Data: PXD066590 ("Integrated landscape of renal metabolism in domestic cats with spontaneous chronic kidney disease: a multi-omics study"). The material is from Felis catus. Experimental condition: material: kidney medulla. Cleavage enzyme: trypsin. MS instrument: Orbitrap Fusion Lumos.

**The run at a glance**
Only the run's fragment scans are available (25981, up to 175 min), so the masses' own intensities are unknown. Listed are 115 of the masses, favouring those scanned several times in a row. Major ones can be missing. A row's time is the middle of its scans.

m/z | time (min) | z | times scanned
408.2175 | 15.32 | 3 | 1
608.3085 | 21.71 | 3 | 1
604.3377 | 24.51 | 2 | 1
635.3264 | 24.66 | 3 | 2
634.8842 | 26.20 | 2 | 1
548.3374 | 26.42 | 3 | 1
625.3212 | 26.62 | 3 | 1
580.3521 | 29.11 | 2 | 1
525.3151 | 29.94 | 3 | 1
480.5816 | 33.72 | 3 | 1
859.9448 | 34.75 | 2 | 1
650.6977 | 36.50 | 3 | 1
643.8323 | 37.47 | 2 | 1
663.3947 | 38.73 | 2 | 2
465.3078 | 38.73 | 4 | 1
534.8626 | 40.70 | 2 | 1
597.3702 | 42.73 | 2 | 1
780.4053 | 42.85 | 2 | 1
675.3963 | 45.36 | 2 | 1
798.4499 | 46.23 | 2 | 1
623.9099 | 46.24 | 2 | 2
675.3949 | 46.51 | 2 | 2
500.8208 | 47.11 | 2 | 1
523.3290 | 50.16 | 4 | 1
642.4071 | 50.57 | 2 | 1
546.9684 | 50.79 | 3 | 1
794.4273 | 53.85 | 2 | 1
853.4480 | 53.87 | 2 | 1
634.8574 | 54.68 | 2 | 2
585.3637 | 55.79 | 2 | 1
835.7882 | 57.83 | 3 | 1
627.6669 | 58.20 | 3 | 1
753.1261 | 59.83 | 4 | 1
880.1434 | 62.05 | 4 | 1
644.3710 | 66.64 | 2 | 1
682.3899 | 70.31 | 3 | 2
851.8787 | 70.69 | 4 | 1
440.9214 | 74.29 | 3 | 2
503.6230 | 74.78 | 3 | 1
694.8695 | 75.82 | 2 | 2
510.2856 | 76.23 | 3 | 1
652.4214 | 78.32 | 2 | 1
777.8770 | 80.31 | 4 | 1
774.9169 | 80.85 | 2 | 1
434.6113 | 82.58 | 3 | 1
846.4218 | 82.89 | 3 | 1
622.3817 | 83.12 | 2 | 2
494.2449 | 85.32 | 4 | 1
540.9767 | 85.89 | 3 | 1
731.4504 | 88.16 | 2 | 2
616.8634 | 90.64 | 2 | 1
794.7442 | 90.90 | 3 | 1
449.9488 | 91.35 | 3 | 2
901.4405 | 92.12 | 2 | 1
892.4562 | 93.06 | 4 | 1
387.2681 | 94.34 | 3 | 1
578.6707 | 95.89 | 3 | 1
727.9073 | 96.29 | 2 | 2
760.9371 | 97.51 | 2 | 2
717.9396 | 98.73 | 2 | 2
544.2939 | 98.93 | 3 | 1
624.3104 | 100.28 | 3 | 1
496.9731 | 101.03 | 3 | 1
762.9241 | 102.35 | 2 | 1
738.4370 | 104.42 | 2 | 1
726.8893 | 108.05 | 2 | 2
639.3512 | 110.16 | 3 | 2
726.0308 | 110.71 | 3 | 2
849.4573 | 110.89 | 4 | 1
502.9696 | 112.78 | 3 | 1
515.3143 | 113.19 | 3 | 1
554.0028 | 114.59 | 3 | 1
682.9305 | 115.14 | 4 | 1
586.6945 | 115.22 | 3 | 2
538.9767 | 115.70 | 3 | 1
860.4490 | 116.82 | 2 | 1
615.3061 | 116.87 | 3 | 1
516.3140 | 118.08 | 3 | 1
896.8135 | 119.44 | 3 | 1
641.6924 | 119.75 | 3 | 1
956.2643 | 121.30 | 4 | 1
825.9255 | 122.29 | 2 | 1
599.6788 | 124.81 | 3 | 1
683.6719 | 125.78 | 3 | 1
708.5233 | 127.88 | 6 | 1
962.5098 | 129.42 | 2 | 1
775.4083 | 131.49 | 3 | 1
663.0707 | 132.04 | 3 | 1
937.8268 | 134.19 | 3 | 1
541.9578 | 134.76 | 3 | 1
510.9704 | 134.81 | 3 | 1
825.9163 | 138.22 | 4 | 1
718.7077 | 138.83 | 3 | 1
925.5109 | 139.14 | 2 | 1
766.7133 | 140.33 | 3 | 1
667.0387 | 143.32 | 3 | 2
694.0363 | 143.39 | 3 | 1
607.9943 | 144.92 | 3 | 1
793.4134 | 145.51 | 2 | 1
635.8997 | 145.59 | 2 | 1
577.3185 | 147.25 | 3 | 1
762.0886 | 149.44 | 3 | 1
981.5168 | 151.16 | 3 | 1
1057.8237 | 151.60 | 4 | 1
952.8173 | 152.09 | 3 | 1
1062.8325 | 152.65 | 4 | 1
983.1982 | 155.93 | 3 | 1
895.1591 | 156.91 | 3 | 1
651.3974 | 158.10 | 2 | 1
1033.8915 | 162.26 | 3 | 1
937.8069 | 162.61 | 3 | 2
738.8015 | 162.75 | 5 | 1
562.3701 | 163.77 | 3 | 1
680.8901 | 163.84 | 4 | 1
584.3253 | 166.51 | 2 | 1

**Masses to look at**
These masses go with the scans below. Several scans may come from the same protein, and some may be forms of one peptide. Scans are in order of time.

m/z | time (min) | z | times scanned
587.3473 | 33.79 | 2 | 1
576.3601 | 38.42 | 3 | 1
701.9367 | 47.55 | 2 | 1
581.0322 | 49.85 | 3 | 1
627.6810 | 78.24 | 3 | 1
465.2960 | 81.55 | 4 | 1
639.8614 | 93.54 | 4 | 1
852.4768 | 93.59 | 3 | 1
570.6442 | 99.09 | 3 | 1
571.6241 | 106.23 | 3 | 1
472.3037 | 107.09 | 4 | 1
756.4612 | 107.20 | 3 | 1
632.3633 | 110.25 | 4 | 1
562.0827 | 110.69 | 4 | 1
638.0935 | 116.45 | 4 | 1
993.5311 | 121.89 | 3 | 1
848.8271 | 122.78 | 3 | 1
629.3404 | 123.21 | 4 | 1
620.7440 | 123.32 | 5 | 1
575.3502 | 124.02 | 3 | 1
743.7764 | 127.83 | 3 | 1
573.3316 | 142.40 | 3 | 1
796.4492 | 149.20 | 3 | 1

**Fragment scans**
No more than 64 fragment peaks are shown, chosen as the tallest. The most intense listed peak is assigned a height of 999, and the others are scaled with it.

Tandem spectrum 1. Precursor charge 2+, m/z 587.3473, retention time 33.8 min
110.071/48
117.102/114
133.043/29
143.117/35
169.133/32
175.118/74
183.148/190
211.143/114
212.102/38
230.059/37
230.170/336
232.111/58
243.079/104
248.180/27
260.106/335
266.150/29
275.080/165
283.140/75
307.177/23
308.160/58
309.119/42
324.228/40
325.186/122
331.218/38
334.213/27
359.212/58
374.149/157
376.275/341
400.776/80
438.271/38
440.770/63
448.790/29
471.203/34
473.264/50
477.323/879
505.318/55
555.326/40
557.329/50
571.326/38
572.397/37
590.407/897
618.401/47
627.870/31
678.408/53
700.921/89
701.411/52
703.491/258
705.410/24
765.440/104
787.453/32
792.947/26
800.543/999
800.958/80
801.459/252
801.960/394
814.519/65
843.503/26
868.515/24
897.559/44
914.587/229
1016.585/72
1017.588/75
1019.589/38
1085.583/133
Peak annotations: 376.275 = y1, 477.323 = y2, 590.407 = y3, 703.491 = y4, 800.543 = y5, 400.776 = y5 2+, 914.587 = y6, 260.106 = b2, 374.149 = b3, 471.203 = b4, 572.397 = y3-H2O, 897.559 = y6-NH3, 448.790 = y6-H2O 2+, 232.111 = a2, 183.148 = int PI-CO, 211.143 = int PI, 212.102 = int NP, 275.080 = int C[+57.0215]N, 324.228 = int PII, 325.186 = int NPI, 438.271 = int NPII, 133.043 = Imm-C(cam), 230.170 = cleaved tag
Hits:
* VC[+57.0215]NPIITK[+229.1629], 99%

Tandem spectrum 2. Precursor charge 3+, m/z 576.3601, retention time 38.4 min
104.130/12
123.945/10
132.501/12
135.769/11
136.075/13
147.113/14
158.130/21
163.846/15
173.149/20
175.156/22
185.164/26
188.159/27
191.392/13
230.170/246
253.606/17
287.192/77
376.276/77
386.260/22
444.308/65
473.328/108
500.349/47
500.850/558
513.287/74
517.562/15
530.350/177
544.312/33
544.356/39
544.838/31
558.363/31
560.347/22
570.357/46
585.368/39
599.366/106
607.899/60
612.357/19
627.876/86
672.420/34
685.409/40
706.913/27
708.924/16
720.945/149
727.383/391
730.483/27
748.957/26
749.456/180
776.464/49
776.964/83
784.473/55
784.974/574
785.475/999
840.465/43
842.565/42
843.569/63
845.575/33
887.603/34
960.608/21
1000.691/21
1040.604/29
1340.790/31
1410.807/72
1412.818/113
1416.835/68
Peak annotations: 376.276 = y1, 473.328 = y2, 530.350 = y3, 887.603 = y4, 444.308 = y4 2+, 1000.691 = y5, 500.850 = y5 2+, 558.363 = y6 2+, 607.899 = y7 2+, 672.420 = y8 2+, 720.945 = y9 2+, 287.192 = b1, 513.287 = b3, 612.357 = b4, 727.383 = b5, 840.465 = b6, 599.366 = b7 2+, 627.876 = b8 2+, 570.357 = prec-H2O 3+, 230.170 = cleaved tag
Hits:
* [+229.1629]-GPEVDIK[+229.1629]GPK[+229.1629], 50%
* [+229.1629]-GPEVDLK[+229.1629]GPK[+229.1629], 50%

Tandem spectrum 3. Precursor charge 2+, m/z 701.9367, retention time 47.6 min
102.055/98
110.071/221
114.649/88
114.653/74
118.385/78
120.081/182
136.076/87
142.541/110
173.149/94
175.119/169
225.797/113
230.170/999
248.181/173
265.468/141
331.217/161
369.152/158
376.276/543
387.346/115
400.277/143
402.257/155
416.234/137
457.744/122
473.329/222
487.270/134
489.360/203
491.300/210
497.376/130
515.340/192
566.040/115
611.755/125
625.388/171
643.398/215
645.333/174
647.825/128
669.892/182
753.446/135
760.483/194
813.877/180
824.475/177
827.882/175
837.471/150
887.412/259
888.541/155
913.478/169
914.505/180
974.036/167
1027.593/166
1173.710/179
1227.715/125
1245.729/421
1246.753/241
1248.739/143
Peak annotations: 376.276 = y1, 489.360 = y2, 760.483 = y5, 888.541 = y6, 331.217 = b1, 402.257 = b2, 515.340 = b3, 643.398 = b4, 914.505 = b7, 1027.593 = b8, 625.388 = b4-H2O, 102.055 = Imm-E, 230.170 = cleaved tag
Hits:
* [+229.1629]-TAIQAAEIK[+229.1629], 99%

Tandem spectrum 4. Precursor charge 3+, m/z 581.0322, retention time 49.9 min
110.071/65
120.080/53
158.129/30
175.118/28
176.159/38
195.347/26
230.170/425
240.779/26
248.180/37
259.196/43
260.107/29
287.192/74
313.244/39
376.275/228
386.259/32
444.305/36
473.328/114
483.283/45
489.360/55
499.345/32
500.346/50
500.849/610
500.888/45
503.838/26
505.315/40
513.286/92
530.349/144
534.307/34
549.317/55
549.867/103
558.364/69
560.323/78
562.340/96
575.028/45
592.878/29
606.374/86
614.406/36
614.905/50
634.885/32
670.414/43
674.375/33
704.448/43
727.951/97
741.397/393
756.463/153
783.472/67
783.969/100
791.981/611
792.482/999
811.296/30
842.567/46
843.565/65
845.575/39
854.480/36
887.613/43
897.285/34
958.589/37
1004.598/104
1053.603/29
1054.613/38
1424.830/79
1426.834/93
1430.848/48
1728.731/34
Peak annotations: 376.275 = y1, 473.328 = y2, 530.349 = y3, 887.613 = y4, 444.305 = y4 2+, 500.849 = y5 2+, 558.364 = y6 2+, 614.905 = y7 2+, 727.951 = y9 2+, 287.192 = b1, 513.286 = b3, 741.397 = b5, 854.480 = b6, 606.374 = b7 2+, 634.885 = b8 2+, 670.414 = y8-H2O 2+, 259.196 = a1, 575.028 = prec-H2O 3+, 230.170 = cleaved tag
Hits:
* [+229.1629]-GPEIDIK[+229.1629]GPK[+229.1629], 99%

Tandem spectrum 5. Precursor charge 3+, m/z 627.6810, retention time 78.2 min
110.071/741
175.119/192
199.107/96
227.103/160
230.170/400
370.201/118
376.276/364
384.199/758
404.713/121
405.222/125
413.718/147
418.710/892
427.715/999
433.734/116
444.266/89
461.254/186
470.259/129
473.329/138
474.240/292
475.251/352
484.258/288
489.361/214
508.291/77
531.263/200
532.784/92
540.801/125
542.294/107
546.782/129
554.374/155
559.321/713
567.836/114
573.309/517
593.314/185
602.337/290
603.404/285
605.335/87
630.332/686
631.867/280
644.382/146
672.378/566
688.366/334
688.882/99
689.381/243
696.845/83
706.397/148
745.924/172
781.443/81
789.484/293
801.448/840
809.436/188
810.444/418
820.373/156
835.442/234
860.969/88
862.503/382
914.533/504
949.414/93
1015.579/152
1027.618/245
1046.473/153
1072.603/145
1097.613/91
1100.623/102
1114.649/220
Peak annotations: 376.276 = y1, 489.361 = y2, 603.404 = y3, 789.484 = y4, 1015.579 = y6, 508.291 = y6 2+, 1072.603 = y7, 605.335 = y8 2+, 444.266 = b2, 573.309 = b3, 672.378 = b4, 809.436 = b5, 405.222 = b5 2+, 433.734 = b6 2+, 546.782 = b8 2+, 696.845 = b10 2+, 644.382 = a4, 781.443 = a5, 110.071 = Imm-H, 230.170 = cleaved tag
Hits:
* [+229.1629]-DVEVHGPEWNLK[+229.1629], 99%

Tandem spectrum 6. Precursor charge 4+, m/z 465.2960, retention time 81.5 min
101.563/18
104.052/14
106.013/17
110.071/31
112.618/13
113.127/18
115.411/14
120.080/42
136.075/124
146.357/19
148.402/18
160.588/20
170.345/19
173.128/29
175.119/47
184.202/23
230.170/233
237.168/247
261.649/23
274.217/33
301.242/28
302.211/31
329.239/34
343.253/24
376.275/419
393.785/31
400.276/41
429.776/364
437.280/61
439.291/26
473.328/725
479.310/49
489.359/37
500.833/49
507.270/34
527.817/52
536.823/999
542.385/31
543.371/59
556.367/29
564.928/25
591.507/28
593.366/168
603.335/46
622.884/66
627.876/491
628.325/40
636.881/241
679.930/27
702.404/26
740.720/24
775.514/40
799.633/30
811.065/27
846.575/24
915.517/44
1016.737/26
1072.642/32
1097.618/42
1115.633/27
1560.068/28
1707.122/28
Peak annotations: 376.275 = y1, 473.328 = y2, 237.168 = y2 2+, 329.239 = b1, 429.776 = b4 2+, 479.310 = b5 2+, 1072.642 = b6, 536.823 = b6 2+, 593.366 = b7 2+, 636.881 = b8 2+, 527.817 = b6-H2O 2+, 627.876 = b8-H2O 2+, 301.242 = a1, 230.170 = cleaved tag
Hits:
* [+229.1629]-VK[+229.1629]GDVDLSLPK[+229.1629], 99%

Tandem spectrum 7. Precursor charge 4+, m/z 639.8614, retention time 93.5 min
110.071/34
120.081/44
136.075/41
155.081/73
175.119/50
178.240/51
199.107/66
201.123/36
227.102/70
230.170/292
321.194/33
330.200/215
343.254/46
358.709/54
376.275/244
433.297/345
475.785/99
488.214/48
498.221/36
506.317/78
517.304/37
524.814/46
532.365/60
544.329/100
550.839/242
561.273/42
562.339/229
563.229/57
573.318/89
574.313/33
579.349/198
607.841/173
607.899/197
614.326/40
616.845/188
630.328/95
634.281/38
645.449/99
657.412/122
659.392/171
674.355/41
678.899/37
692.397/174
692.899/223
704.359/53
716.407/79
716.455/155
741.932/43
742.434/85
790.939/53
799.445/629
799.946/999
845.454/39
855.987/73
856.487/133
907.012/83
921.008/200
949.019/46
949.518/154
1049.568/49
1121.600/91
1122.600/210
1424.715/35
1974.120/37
Peak annotations: 376.275 = y1, 433.297 = y2, 562.339 = y3, 659.392 = y4, 330.200 = y4 2+, 716.407 = y5, 358.709 = y5 2+, 845.454 = y6, 907.012 = y13 2+, 1049.568 = y16 2+, 630.328 = b4, 550.839 = b6 2+, 579.349 = b7 2+, 692.397 = b9 2+, 741.932 = b10 2+, 799.445 = b11 2+, 855.987 = b12 2+, 949.019 = b14 2+, 544.329 = y3-H2O, 321.194 = y4-H2O 2+, 790.939 = b11-NH3 2+, 155.081 = int GP, 199.107 = int PE-CO, 227.102 = int PE, 230.170 = cleaved tag, 692.899 = b9 2+ isotope, 742.434 = b10 2+ isotope, 799.946 = b11 2+ isotope, 856.487 = b12 2+ isotope, 949.518 = b14 2+ isotope
Hits:
* [+229.1629]-VEGDLK[+229.1629]GPEVDIEGPEGK[+229.1629] selected as M+1, 99%

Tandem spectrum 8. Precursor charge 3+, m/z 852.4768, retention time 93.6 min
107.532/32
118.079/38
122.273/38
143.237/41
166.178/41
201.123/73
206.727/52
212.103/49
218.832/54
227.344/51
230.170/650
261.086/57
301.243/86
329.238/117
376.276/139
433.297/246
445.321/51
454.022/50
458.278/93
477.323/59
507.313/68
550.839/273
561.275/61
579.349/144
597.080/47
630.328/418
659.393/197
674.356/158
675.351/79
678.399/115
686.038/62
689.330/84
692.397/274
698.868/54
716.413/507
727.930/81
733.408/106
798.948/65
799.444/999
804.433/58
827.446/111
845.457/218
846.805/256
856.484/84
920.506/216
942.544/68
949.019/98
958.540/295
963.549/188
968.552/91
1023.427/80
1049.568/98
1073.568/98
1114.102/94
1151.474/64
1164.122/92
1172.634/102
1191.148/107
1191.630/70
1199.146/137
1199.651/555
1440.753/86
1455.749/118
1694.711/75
Peak annotations: 376.276 = y1, 433.297 = y2, 659.393 = y4, 716.413 = y5, 845.457 = y6, 958.540 = y7, 1073.568 = y8, 1172.634 = y9, 1455.749 = y12, 963.549 = y14 2+, 1049.568 = y16 2+, 1114.102 = y17 2+, 329.238 = b1, 458.278 = b2, 630.328 = b4, 550.839 = b6 2+, 579.349 = b7 2+, 692.397 = b9 2+, 799.444 = b11 2+, 920.506 = b13 2+, 949.019 = b14 2+, 827.446 = y6-H2O, 301.243 = a1, 846.805 = prec-NH3 3+, 230.170 = cleaved tag
Hits:
* [+229.1629]-VEGDLK[+229.1629]GPEVDIEGPEGK[+229.1629], 99%

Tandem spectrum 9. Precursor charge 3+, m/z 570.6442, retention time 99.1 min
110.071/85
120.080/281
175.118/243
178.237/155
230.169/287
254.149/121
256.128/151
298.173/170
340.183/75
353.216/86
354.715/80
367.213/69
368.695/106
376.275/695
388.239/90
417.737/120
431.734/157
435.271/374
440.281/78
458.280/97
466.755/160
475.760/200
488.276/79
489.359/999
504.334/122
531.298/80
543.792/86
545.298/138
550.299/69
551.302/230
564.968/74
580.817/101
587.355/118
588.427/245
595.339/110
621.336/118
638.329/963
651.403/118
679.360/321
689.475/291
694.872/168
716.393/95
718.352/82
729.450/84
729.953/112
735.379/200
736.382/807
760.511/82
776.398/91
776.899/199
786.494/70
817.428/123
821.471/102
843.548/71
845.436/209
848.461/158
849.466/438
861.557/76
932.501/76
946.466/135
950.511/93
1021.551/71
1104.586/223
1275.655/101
Peak annotations: 175.118 = y1, 435.271 = y3, 550.299 = y4, 621.336 = y5, 735.379 = y6, 848.461 = y7, 367.213 = b4 2+, 431.734 = b5 2+, 488.276 = b6 2+, 545.298 = b7 2+, 580.817 = b8 2+, 1275.655 = b9, 638.329 = b9 2+, 694.872 = b10 2+, 718.352 = y6-NH3, 440.281 = b2-NH3, 587.355 = b3-NH3, 716.393 = b4-NH3, 845.436 = b5-NH3, 564.968 = prec-NH3 3+, 120.080 = Imm-F, 230.169 = cleaved tag
Hits:
* [+229.1629]-ARFEELNADLFR, 99%

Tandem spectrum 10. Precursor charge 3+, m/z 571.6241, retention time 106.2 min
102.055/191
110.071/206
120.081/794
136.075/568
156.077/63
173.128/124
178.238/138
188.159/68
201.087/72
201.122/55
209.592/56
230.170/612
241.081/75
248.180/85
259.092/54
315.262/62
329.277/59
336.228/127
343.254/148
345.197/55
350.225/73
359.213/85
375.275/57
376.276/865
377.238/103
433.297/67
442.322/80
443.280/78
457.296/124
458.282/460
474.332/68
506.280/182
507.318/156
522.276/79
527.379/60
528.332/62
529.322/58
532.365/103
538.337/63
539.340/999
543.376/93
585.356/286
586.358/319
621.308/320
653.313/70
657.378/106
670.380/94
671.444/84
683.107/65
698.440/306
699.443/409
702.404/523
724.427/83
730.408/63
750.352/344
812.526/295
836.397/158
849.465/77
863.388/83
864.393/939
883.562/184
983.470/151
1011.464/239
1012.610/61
Peak annotations: 376.276 = y1, 539.340 = y2, 702.404 = y3, 849.465 = y4, 377.238 = b1, 506.280 = b2, 621.308 = b3, 750.352 = b4, 864.393 = b5, 1011.464 = b6, 836.397 = a5, 983.470 = a6, 102.055 = Imm-E, 120.081 = Imm-F, 136.075 = Imm-Y, 230.170 = cleaved tag
Hits:
* [+229.1629]-FEDENFYYK[+229.1629], 99%

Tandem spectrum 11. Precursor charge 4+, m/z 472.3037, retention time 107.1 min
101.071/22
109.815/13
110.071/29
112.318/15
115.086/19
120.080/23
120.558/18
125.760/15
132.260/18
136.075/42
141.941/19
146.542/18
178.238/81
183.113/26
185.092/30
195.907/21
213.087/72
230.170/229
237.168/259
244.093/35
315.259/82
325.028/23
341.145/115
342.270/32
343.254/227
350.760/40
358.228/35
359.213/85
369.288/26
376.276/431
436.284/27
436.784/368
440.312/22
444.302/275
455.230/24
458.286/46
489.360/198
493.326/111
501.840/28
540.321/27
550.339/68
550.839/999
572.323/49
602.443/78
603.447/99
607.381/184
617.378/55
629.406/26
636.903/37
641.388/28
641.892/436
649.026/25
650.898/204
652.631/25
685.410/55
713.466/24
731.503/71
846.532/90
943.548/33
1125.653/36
Peak annotations: 376.276 = y1, 237.168 = y2 2+, 343.254 = b1, 350.760 = b2 2+, 436.784 = b4 2+, 493.326 = b5 2+, 550.839 = b6 2+, 607.381 = b7 2+, 650.898 = b8 2+, 641.892 = b8-H2O 2+, 315.259 = a1, 629.406 = prec 3+, 230.170 = cleaved tag
Hits:
* [+229.1629]-IK[+229.1629]GDLDISIPK[+229.1629], 99%

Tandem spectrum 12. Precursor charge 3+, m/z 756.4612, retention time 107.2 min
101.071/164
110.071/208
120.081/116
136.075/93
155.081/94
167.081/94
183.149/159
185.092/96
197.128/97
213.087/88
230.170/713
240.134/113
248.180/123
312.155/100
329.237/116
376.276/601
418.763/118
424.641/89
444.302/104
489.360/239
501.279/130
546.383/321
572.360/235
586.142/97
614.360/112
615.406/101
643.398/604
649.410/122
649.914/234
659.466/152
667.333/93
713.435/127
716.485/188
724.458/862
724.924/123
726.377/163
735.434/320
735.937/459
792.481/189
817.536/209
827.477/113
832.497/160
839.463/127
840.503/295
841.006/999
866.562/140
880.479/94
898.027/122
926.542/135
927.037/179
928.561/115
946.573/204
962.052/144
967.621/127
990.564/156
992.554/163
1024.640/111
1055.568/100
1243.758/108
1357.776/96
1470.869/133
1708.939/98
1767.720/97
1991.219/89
Peak annotations: 376.276 = y1, 489.360 = y2, 546.383 = y3, 659.466 = y4, 716.485 = y5, 817.536 = y6, 946.573 = y7, 1243.758 = y10, 866.562 = b6, 967.621 = b7, 1024.640 = b8, 928.561 = y7-H2O, 101.071 = Imm-Q, 230.170 = cleaved tag
Hits:
* LK[+229.1629]GPQITGPSLETGLGLK[+229.1629], 99%

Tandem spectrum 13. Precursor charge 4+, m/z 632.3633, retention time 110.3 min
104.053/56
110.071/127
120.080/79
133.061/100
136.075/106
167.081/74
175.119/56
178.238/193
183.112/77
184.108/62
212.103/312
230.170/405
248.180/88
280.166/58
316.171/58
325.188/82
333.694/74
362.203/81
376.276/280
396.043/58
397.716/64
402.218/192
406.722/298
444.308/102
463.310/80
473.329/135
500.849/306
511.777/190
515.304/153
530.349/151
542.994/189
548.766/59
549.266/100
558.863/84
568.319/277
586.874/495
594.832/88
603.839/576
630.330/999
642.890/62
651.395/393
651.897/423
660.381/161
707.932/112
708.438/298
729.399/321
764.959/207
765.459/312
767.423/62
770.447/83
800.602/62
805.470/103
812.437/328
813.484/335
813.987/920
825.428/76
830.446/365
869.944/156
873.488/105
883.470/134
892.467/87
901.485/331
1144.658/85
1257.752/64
Peak annotations: 376.276 = y1, 473.329 = y2, 530.349 = y3, 444.308 = y4 2+, 500.849 = y5 2+, 586.874 = y7 2+, 651.395 = y8 2+, 707.932 = y9 2+, 764.959 = y10 2+, 813.484 = y11 2+, 402.218 = b2, 515.304 = b3, 630.330 = b4, 729.399 = b5, 830.446 = b6, 901.485 = b7, 812.437 = b6-H2O, 883.470 = b7-H2O, 873.488 = a7, 184.108 = int PN-CO, 212.103 = int PN, 325.188 = int PNL, 230.170 = cleaved tag, 651.897 = y8 2+ isotope, 765.459 = y10 2+ isotope
Hits:
* [+229.1629]-GDLDVTAPNLEGDLK[+229.1629]GPK[+229.1629], 99%

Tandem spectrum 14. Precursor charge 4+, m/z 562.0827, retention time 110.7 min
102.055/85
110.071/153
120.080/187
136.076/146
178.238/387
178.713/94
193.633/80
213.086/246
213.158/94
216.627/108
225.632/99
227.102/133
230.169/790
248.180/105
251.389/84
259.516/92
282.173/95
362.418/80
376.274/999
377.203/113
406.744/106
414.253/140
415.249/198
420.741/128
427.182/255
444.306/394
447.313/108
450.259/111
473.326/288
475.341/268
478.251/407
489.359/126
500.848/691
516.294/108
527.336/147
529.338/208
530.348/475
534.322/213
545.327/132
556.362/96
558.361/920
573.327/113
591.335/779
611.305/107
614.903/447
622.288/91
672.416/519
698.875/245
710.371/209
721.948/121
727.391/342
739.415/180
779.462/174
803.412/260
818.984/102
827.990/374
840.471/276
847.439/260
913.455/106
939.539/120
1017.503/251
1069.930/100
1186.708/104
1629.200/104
Peak annotations: 376.274 = y1, 473.326 = y2, 530.348 = y3, 444.306 = y4 2+, 500.848 = y5 2+, 558.361 = y6 2+, 614.903 = y7 2+, 672.416 = y8 2+, 721.948 = y9 2+, 779.462 = y10 2+, 827.990 = y11 2+, 377.203 = b1, 478.251 = b2, 591.335 = b3, 803.412 = b5, 1017.503 = b7, 818.984 = y11-H2O 2+, 414.253 = b2-CH4SO, 527.336 = b3-CH4SO, 573.327 = b3-H2O, 739.415 = b5-CH4SO, 450.259 = a2, 213.086 = int PD, 427.182 = int PDVD, 230.169 = cleaved tag
Hits:
* [+229.1629]-M[+15.9949]TLPDVDLDLK[+229.1629]GPK[+229.1629], 99%

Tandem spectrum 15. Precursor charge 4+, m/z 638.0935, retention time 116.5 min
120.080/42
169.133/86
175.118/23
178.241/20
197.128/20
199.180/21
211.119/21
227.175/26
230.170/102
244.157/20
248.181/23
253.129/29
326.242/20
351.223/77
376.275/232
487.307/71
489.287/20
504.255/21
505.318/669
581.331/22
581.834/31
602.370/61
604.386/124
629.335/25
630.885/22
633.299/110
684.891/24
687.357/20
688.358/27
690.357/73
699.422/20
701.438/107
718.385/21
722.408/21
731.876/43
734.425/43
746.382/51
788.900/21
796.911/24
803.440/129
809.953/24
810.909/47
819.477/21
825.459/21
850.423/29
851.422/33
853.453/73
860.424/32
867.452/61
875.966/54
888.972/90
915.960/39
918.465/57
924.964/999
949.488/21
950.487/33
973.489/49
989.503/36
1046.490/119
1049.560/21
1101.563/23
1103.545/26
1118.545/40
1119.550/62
Peak annotations: 376.275 = y1, 505.318 = y2, 604.386 = y3, 701.438 = y4, 351.223 = y4 2+, 809.953 = y12 2+, 504.255 = b4, 633.299 = b5, 746.382 = b6, 860.424 = b7, 1046.490 = b9, 731.876 = b12 2+, 810.909 = b14 2+, 867.452 = b15 2+, 924.964 = b16 2+, 973.489 = b17 2+, 487.307 = y2-H2O, 244.157 = y2-H2O 2+, 211.119 = b2-NH3, 915.960 = b16-H2O 2+, 718.385 = a6, 169.133 = int PV-CO, 197.128 = int PV, 120.080 = Imm-F, 230.170 = cleaved tag
Hits:
* ARFEELNADLFRGTLDPVEK[+229.1629], 99%

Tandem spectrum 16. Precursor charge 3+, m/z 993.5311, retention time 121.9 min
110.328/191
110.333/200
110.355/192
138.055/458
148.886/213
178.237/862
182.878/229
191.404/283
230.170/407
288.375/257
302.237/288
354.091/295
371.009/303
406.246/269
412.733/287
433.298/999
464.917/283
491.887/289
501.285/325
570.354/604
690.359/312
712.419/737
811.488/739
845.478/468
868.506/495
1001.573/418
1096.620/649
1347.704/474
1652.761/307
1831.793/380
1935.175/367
Peak annotations: 433.298 = y2, 570.354 = y3, 845.478 = y5, 1001.573 = y7, 501.285 = y7 2+, 1347.704 = y10, 712.419 = b5, 811.488 = b6, 406.246 = b6 2+, 868.506 = b7, 1096.620 = b9, 230.170 = cleaved tag
Hits:
* [+42.0106]-SK[+229.1629]GPAVGIDLGTTYSC[+57.0215]VGVFQHGK[+229.1629], 90%

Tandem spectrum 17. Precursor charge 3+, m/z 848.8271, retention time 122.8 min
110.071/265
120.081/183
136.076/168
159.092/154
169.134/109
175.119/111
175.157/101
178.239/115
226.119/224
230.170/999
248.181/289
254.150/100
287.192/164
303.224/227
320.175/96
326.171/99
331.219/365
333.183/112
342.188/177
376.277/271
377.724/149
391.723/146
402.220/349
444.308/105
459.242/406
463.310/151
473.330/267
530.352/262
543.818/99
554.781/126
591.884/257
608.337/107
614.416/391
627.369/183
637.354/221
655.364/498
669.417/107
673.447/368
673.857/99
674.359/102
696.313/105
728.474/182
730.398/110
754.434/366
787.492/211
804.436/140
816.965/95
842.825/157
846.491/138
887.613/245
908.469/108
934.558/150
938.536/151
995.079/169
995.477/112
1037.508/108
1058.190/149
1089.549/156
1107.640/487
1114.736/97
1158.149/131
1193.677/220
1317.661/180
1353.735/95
Peak annotations: 376.277 = y1, 473.330 = y2, 530.352 = y3, 887.613 = y4, 444.308 = y4 2+, 1114.736 = y6, 614.416 = y7 2+, 728.474 = y9 2+, 938.536 = y13 2+, 995.079 = y14 2+, 1107.640 = y16 2+, 331.219 = b1, 669.417 = b4, 1089.549 = b8, 1317.661 = b10, 303.224 = a1, 842.825 = prec-H2O 3+, 230.170 = cleaved tag
Hits:
* [+229.1629]-TPQISMSDIDLNLK[+229.1629]GPK[+229.1629], 99%

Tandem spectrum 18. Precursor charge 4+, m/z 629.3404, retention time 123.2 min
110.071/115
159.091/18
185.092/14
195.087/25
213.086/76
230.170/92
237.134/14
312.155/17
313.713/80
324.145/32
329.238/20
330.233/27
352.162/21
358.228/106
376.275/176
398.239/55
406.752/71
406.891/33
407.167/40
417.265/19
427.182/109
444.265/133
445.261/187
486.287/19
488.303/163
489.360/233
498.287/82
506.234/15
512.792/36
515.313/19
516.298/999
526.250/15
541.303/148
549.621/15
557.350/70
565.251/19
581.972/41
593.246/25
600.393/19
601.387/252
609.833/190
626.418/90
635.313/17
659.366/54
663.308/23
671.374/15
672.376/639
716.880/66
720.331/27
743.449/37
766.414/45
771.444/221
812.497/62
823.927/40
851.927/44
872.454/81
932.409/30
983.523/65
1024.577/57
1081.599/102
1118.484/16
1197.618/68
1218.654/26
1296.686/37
Peak annotations: 376.275 = y1, 489.360 = y2, 626.418 = y3, 313.713 = y3 2+, 812.497 = y4, 406.752 = y4 2+, 1024.577 = y6, 512.792 = y6 2+, 1081.599 = y7, 541.303 = y7 2+, 1218.654 = y8, 609.833 = y8 2+, 406.891 = y8 3+, 659.366 = y9 2+, 716.880 = y10 2+, 766.414 = y11 2+, 823.927 = y12 2+, 549.621 = y12 3+, 872.454 = y13 2+, 581.972 = y13 3+, 329.238 = b1, 444.265 = b2, 557.350 = b3, 672.376 = b4, 771.444 = b5, 983.523 = b7, 1197.618 = b9, 1296.686 = b10, 851.927 = b14 2+, 398.239 = y4-NH3 2+, 743.449 = a5, 185.092 = int PD-CO, 195.087 = int HG, 213.086 = int PD, 237.134 = int VH, 312.155 = int DVP, 324.145 = int WH, 352.162 = int DVH, 407.167 = int HGPD, 427.182 = int DVPD, 526.250 = int PDVDV, 663.308 = int PDVDVH, 110.071 = Imm-H, 159.091 = Imm-W, 230.170 = cleaved tag
Hits:
* [+229.1629]-VDIDVPDVDVHGPDWHLK[+229.1629], 99%

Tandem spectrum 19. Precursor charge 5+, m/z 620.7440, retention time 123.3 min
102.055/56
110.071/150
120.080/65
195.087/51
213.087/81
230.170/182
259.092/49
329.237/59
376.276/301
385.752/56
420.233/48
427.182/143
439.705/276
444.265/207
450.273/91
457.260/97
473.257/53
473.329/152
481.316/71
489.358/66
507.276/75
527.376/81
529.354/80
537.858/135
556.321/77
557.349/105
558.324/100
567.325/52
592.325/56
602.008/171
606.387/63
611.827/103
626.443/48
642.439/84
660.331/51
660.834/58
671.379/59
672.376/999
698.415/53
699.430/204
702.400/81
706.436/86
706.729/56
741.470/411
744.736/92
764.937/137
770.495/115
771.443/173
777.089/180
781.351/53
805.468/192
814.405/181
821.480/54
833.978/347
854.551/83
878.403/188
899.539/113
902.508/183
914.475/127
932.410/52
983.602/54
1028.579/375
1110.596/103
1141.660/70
Relative to scan 18, the neutral mass is about 585.35 Da heavier. Shared peaks include scan 18's b1, b2, b3, b4, b5 and y1. Moved by the same mass, divided by the ion's charge: scan 18's y3 2+ to 606.387 (y6 2+ here), y4 2+ to 699.430 (y7 2+ here), y6 2+ to 805.468 (y9 2+ here), y7 2+ to 833.978 (y10 2+ here), y8 2+ to 902.508 (y11 2+ here).
Peak annotations: 376.276 = y1, 473.329 = y2, 481.316 = y4 2+, 537.858 = y5 2+, 606.387 = y6 2+, 699.430 = y7 2+, 805.468 = y9 2+, 833.978 = y10 2+, 556.321 = y10 3+, 902.508 = y11 2+, 602.008 = y11 3+, 744.736 = y15 3+, 777.089 = y16 3+, 329.237 = b1, 444.265 = b2, 557.349 = b3, 672.376 = b4, 771.443 = b5, 529.354 = a3, 195.087 = int HG, 213.087 = int PD, 427.182 = int DVPD, 110.071 = Imm-H, 230.170 = cleaved tag
Hits:
* [+229.1629]-VDIDVPDVDVHGPDWHLK[+229.1629]MPK[+229.1629], 99%
Apparently also in the isolation window: [+229.1629]-AILVDLEPGTM[+15.9949]DSVR (3+, m/z 621.00): 527.376 = b3, 626.443 = b4, 741.470 = b5, 781.351 = y7, 854.551 = b6, 878.403 = y8, 983.602 = b7

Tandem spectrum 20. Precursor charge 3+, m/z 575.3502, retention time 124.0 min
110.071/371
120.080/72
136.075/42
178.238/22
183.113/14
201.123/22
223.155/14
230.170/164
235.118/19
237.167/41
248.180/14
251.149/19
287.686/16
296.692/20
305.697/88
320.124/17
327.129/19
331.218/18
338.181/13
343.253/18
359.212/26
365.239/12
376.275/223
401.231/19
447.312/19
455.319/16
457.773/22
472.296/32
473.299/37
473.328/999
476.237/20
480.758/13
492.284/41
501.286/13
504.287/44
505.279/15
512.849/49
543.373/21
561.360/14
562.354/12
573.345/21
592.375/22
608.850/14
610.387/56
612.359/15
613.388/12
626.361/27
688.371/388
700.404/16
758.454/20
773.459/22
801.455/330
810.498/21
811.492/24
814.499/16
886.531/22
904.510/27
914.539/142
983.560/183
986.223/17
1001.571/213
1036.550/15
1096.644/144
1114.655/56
Peak annotations: 376.275 = y1, 473.328 = y2, 237.167 = y2 2+, 610.387 = y3, 305.697 = y3 2+, 810.498 = y5, 359.212 = b1, 472.296 = b2, 573.345 = b3, 688.371 = b4, 801.455 = b5, 914.539 = b6, 1001.571 = b7, 1114.655 = b8, 626.361 = b9 2+, 455.319 = y2-H2O, 592.375 = y3-H2O, 983.560 = b7-H2O, 1096.644 = b8-H2O, 331.218 = a1, 773.459 = a5, 183.113 = int LS-H2O, 201.123 = int LS, 223.155 = int LH-CO, 235.118 = int HP, 251.149 = int LH, 338.181 = int SLH, 110.071 = Imm-H, 230.170 = cleaved tag
Hits:
* [+229.1629]-ELTDLLSLHPK[+229.1629], 99%

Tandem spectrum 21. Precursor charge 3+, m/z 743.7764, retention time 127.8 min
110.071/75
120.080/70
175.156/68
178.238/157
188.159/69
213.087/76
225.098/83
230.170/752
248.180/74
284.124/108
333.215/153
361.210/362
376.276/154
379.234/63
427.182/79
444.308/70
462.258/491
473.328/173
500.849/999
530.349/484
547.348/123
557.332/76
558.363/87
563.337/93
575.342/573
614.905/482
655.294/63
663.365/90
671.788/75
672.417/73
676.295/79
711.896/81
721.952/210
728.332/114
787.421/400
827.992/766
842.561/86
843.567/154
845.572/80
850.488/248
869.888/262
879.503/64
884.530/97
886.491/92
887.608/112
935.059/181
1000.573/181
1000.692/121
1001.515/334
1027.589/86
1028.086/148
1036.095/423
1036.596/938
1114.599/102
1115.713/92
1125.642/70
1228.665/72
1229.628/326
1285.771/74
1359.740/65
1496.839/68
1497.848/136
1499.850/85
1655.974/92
Relative to scan 14, the neutral mass is about 15.99 Da lighter. The peaks in common include scan 14's y3, y4 2+, y5 2+, y6 2+, y7 2+, y8 2+, y9 2+ and y11 2+. Shifted by that mass: that scan's b1 to 361.210, b2 to 462.258, b3 to 575.342, b5 to 787.421, b7 to 1001.515.
Peak annotations: 376.276 = y1, 473.328 = y2, 530.349 = y3, 887.608 = y4, 444.308 = y4 2+, 1000.692 = y5, 500.849 = y5 2+, 1115.713 = y6, 558.363 = y6 2+, 614.905 = y7 2+, 672.417 = y8 2+, 721.952 = y9 2+, 827.992 = y11 2+, 884.530 = y12 2+, 935.059 = y13 2+, 361.210 = b1, 462.258 = b2, 575.342 = b3, 787.421 = b5, 886.491 = b6, 1001.515 = b7, 1114.599 = b8, 1229.628 = b9, 850.488 = b11 2+, 557.332 = b3-H2O, 333.215 = a1, 547.348 = a3, 213.087 = int PD, 427.182 = int PDVD, 655.294 = int PDVDLD, 230.170 = cleaved tag
Hits:
* [+229.1629]-MTLPDVDLDLK[+229.1629]GPK[+229.1629], 99%

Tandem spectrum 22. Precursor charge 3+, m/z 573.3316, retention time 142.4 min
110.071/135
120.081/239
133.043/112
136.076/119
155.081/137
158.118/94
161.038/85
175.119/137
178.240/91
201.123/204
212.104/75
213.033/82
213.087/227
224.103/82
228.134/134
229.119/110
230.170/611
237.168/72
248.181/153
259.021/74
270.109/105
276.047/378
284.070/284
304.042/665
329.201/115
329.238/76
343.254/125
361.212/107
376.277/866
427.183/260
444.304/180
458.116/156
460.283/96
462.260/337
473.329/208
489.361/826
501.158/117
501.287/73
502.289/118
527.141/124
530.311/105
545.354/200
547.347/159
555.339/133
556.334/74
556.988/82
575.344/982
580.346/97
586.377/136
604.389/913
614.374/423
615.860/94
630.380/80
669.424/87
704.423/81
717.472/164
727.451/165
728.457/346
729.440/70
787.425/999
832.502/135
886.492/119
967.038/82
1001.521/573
Against scan 21, the neutral mass is about 511.33 Da lighter. Shared peaks include scan 21's b1, b2, b3, b5, b6, b7 and y1. Shifted by that mass: scan 21's y5 to 489.361 (y2 here), y6 to 604.389 (y3 here).
Peak annotations: 376.277 = y1, 489.361 = y2, 604.389 = y3, 717.472 = y4, 832.502 = y5, 361.212 = b1, 462.260 = b2, 575.344 = b3, 787.425 = b5, 886.492 = b6, 1001.521 = b7, 586.377 = y3-H2O, 547.347 = a3, 201.123 = int DL-CO, 213.087 = int PD, 229.119 = int DL, 427.183 = int PDVD, 230.170 = cleaved tag
Hits:
* [+229.1629]-MTLPDVDLDLK[+229.1629], 99%

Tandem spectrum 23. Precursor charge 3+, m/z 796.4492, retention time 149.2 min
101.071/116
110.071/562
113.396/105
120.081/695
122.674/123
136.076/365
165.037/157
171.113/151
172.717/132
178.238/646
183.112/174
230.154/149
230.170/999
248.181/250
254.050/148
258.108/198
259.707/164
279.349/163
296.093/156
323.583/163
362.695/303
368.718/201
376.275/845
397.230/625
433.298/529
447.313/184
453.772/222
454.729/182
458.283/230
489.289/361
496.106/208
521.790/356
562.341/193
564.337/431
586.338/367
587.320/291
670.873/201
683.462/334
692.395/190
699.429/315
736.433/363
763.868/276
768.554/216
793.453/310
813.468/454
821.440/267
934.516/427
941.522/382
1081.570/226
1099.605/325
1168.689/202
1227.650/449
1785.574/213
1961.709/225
Peak annotations: 376.275 = y1, 433.298 = y2, 564.337 = y3, 692.395 = y4, 821.440 = y5, 934.516 = y6, 586.338 = b3, 699.429 = b4, 813.468 = b5, 941.522 = b6, 1099.605 = b8, 1227.650 = b9, 1081.570 = b8-H2O, 101.071 = Imm-Q, 230.170 = cleaved tag
Hits:
* [+229.1629]-LNELNQTGQILLEQMGK[+229.1629], 99%

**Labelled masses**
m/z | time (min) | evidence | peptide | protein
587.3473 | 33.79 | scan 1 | VC[+57.0215]NPIITK[+229.1629] | HSPA8
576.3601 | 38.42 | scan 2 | [+229.1629]-GPEVDIK[+229.1629]GPK[+229.1629] (I or L uncertain) | AHNAK
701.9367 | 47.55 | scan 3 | [+229.1629]-TAIQAAEIK[+229.1629] | UTRN
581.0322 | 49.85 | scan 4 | [+229.1629]-GPEIDIK[+229.1629]GPK[+229.1629] | AHNAK
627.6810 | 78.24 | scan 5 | [+229.1629]-DVEVHGPEWNLK[+229.1629] | AHNAK
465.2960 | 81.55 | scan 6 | [+229.1629]-VK[+229.1629]GDVDLSLPK[+229.1629] | AHNAK
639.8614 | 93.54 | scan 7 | [+229.1629]-VEGDLK[+229.1629]GPEVDIEGPEGK[+229.1629] selected as M+1 | AHNAK
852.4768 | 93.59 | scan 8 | [+229.1629]-VEGDLK[+229.1629]GPEVDIEGPEGK[+229.1629] | AHNAK
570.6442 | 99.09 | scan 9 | [+229.1629]-ARFEELNADLFR | HSPA8
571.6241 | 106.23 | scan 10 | [+229.1629]-FEDENFYYK[+229.1629] | PPID
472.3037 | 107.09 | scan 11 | [+229.1629]-IK[+229.1629]GDLDISIPK[+229.1629] | AHNAK
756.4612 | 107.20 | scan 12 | LK[+229.1629]GPQITGPSLETGLGLK[+229.1629] | AHNAK
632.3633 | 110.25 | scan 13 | [+229.1629]-GDLDVTAPNLEGDLK[+229.1629]GPK[+229.1629] | AHNAK
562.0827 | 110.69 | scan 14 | [+229.1629]-M[+15.9949]TLPDVDLDLK[+229.1629]GPK[+229.1629] | AHNAK
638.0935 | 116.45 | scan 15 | ARFEELNADLFRGTLDPVEK[+229.1629] | HSPA8
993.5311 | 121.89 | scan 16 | [+42.0106]-SK[+229.1629]GPAVGIDLGTTYSC[+57.0215]VGVFQHGK[+229.1629] | HSPA8
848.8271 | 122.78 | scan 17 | [+229.1629]-TPQISMSDIDLNLK[+229.1629]GPK[+229.1629] | AHNAK
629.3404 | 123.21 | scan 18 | [+229.1629]-VDIDVPDVDVHGPDWHLK[+229.1629] | AHNAK
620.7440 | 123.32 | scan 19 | [+229.1629]-VDIDVPDVDVHGPDWHLK[+229.1629]MPK[+229.1629] | AHNAK
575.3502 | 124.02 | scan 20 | [+229.1629]-ELTDLLSLHPK[+229.1629] | UTRN
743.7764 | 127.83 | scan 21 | [+229.1629]-MTLPDVDLDLK[+229.1629]GPK[+229.1629] | AHNAK
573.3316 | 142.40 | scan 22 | [+229.1629]-MTLPDVDLDLK[+229.1629] | AHNAK
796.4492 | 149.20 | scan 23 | [+229.1629]-LNELNQTGQILLEQMGK[+229.1629] | UTRN

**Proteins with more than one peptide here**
- Scans 1, 9, 15 and 16: 4 peptides of Heat shock protein family A (Hsp70) member 8 (HSPA8, A0ABI7YYV4). These scans cover residues 11-34, 309-328 and 611-618 of its 655 residues.
- Scans 2, 4, 5, 6, 7, 8, 11, 12, 13, 14, 17, 18, 19, 21 and 22: 13 peptides of PDZ domain-containing protein (AHNAK, A0ABI8ARC1). These scans cover residues 376-393, 619-630, 1065-1078, 2597-2606, 3418-3435, 4157-4177, 4403-4412, 4460-4488 and 4503-4530 of its 5751 residues.
- Scans 3, 20 and 23: 3 peptides of Utrophin (UTRN, A0ABI7X2K6). These scans cover residues 711-719, 748-764 and 847-857 of its 3436 residues.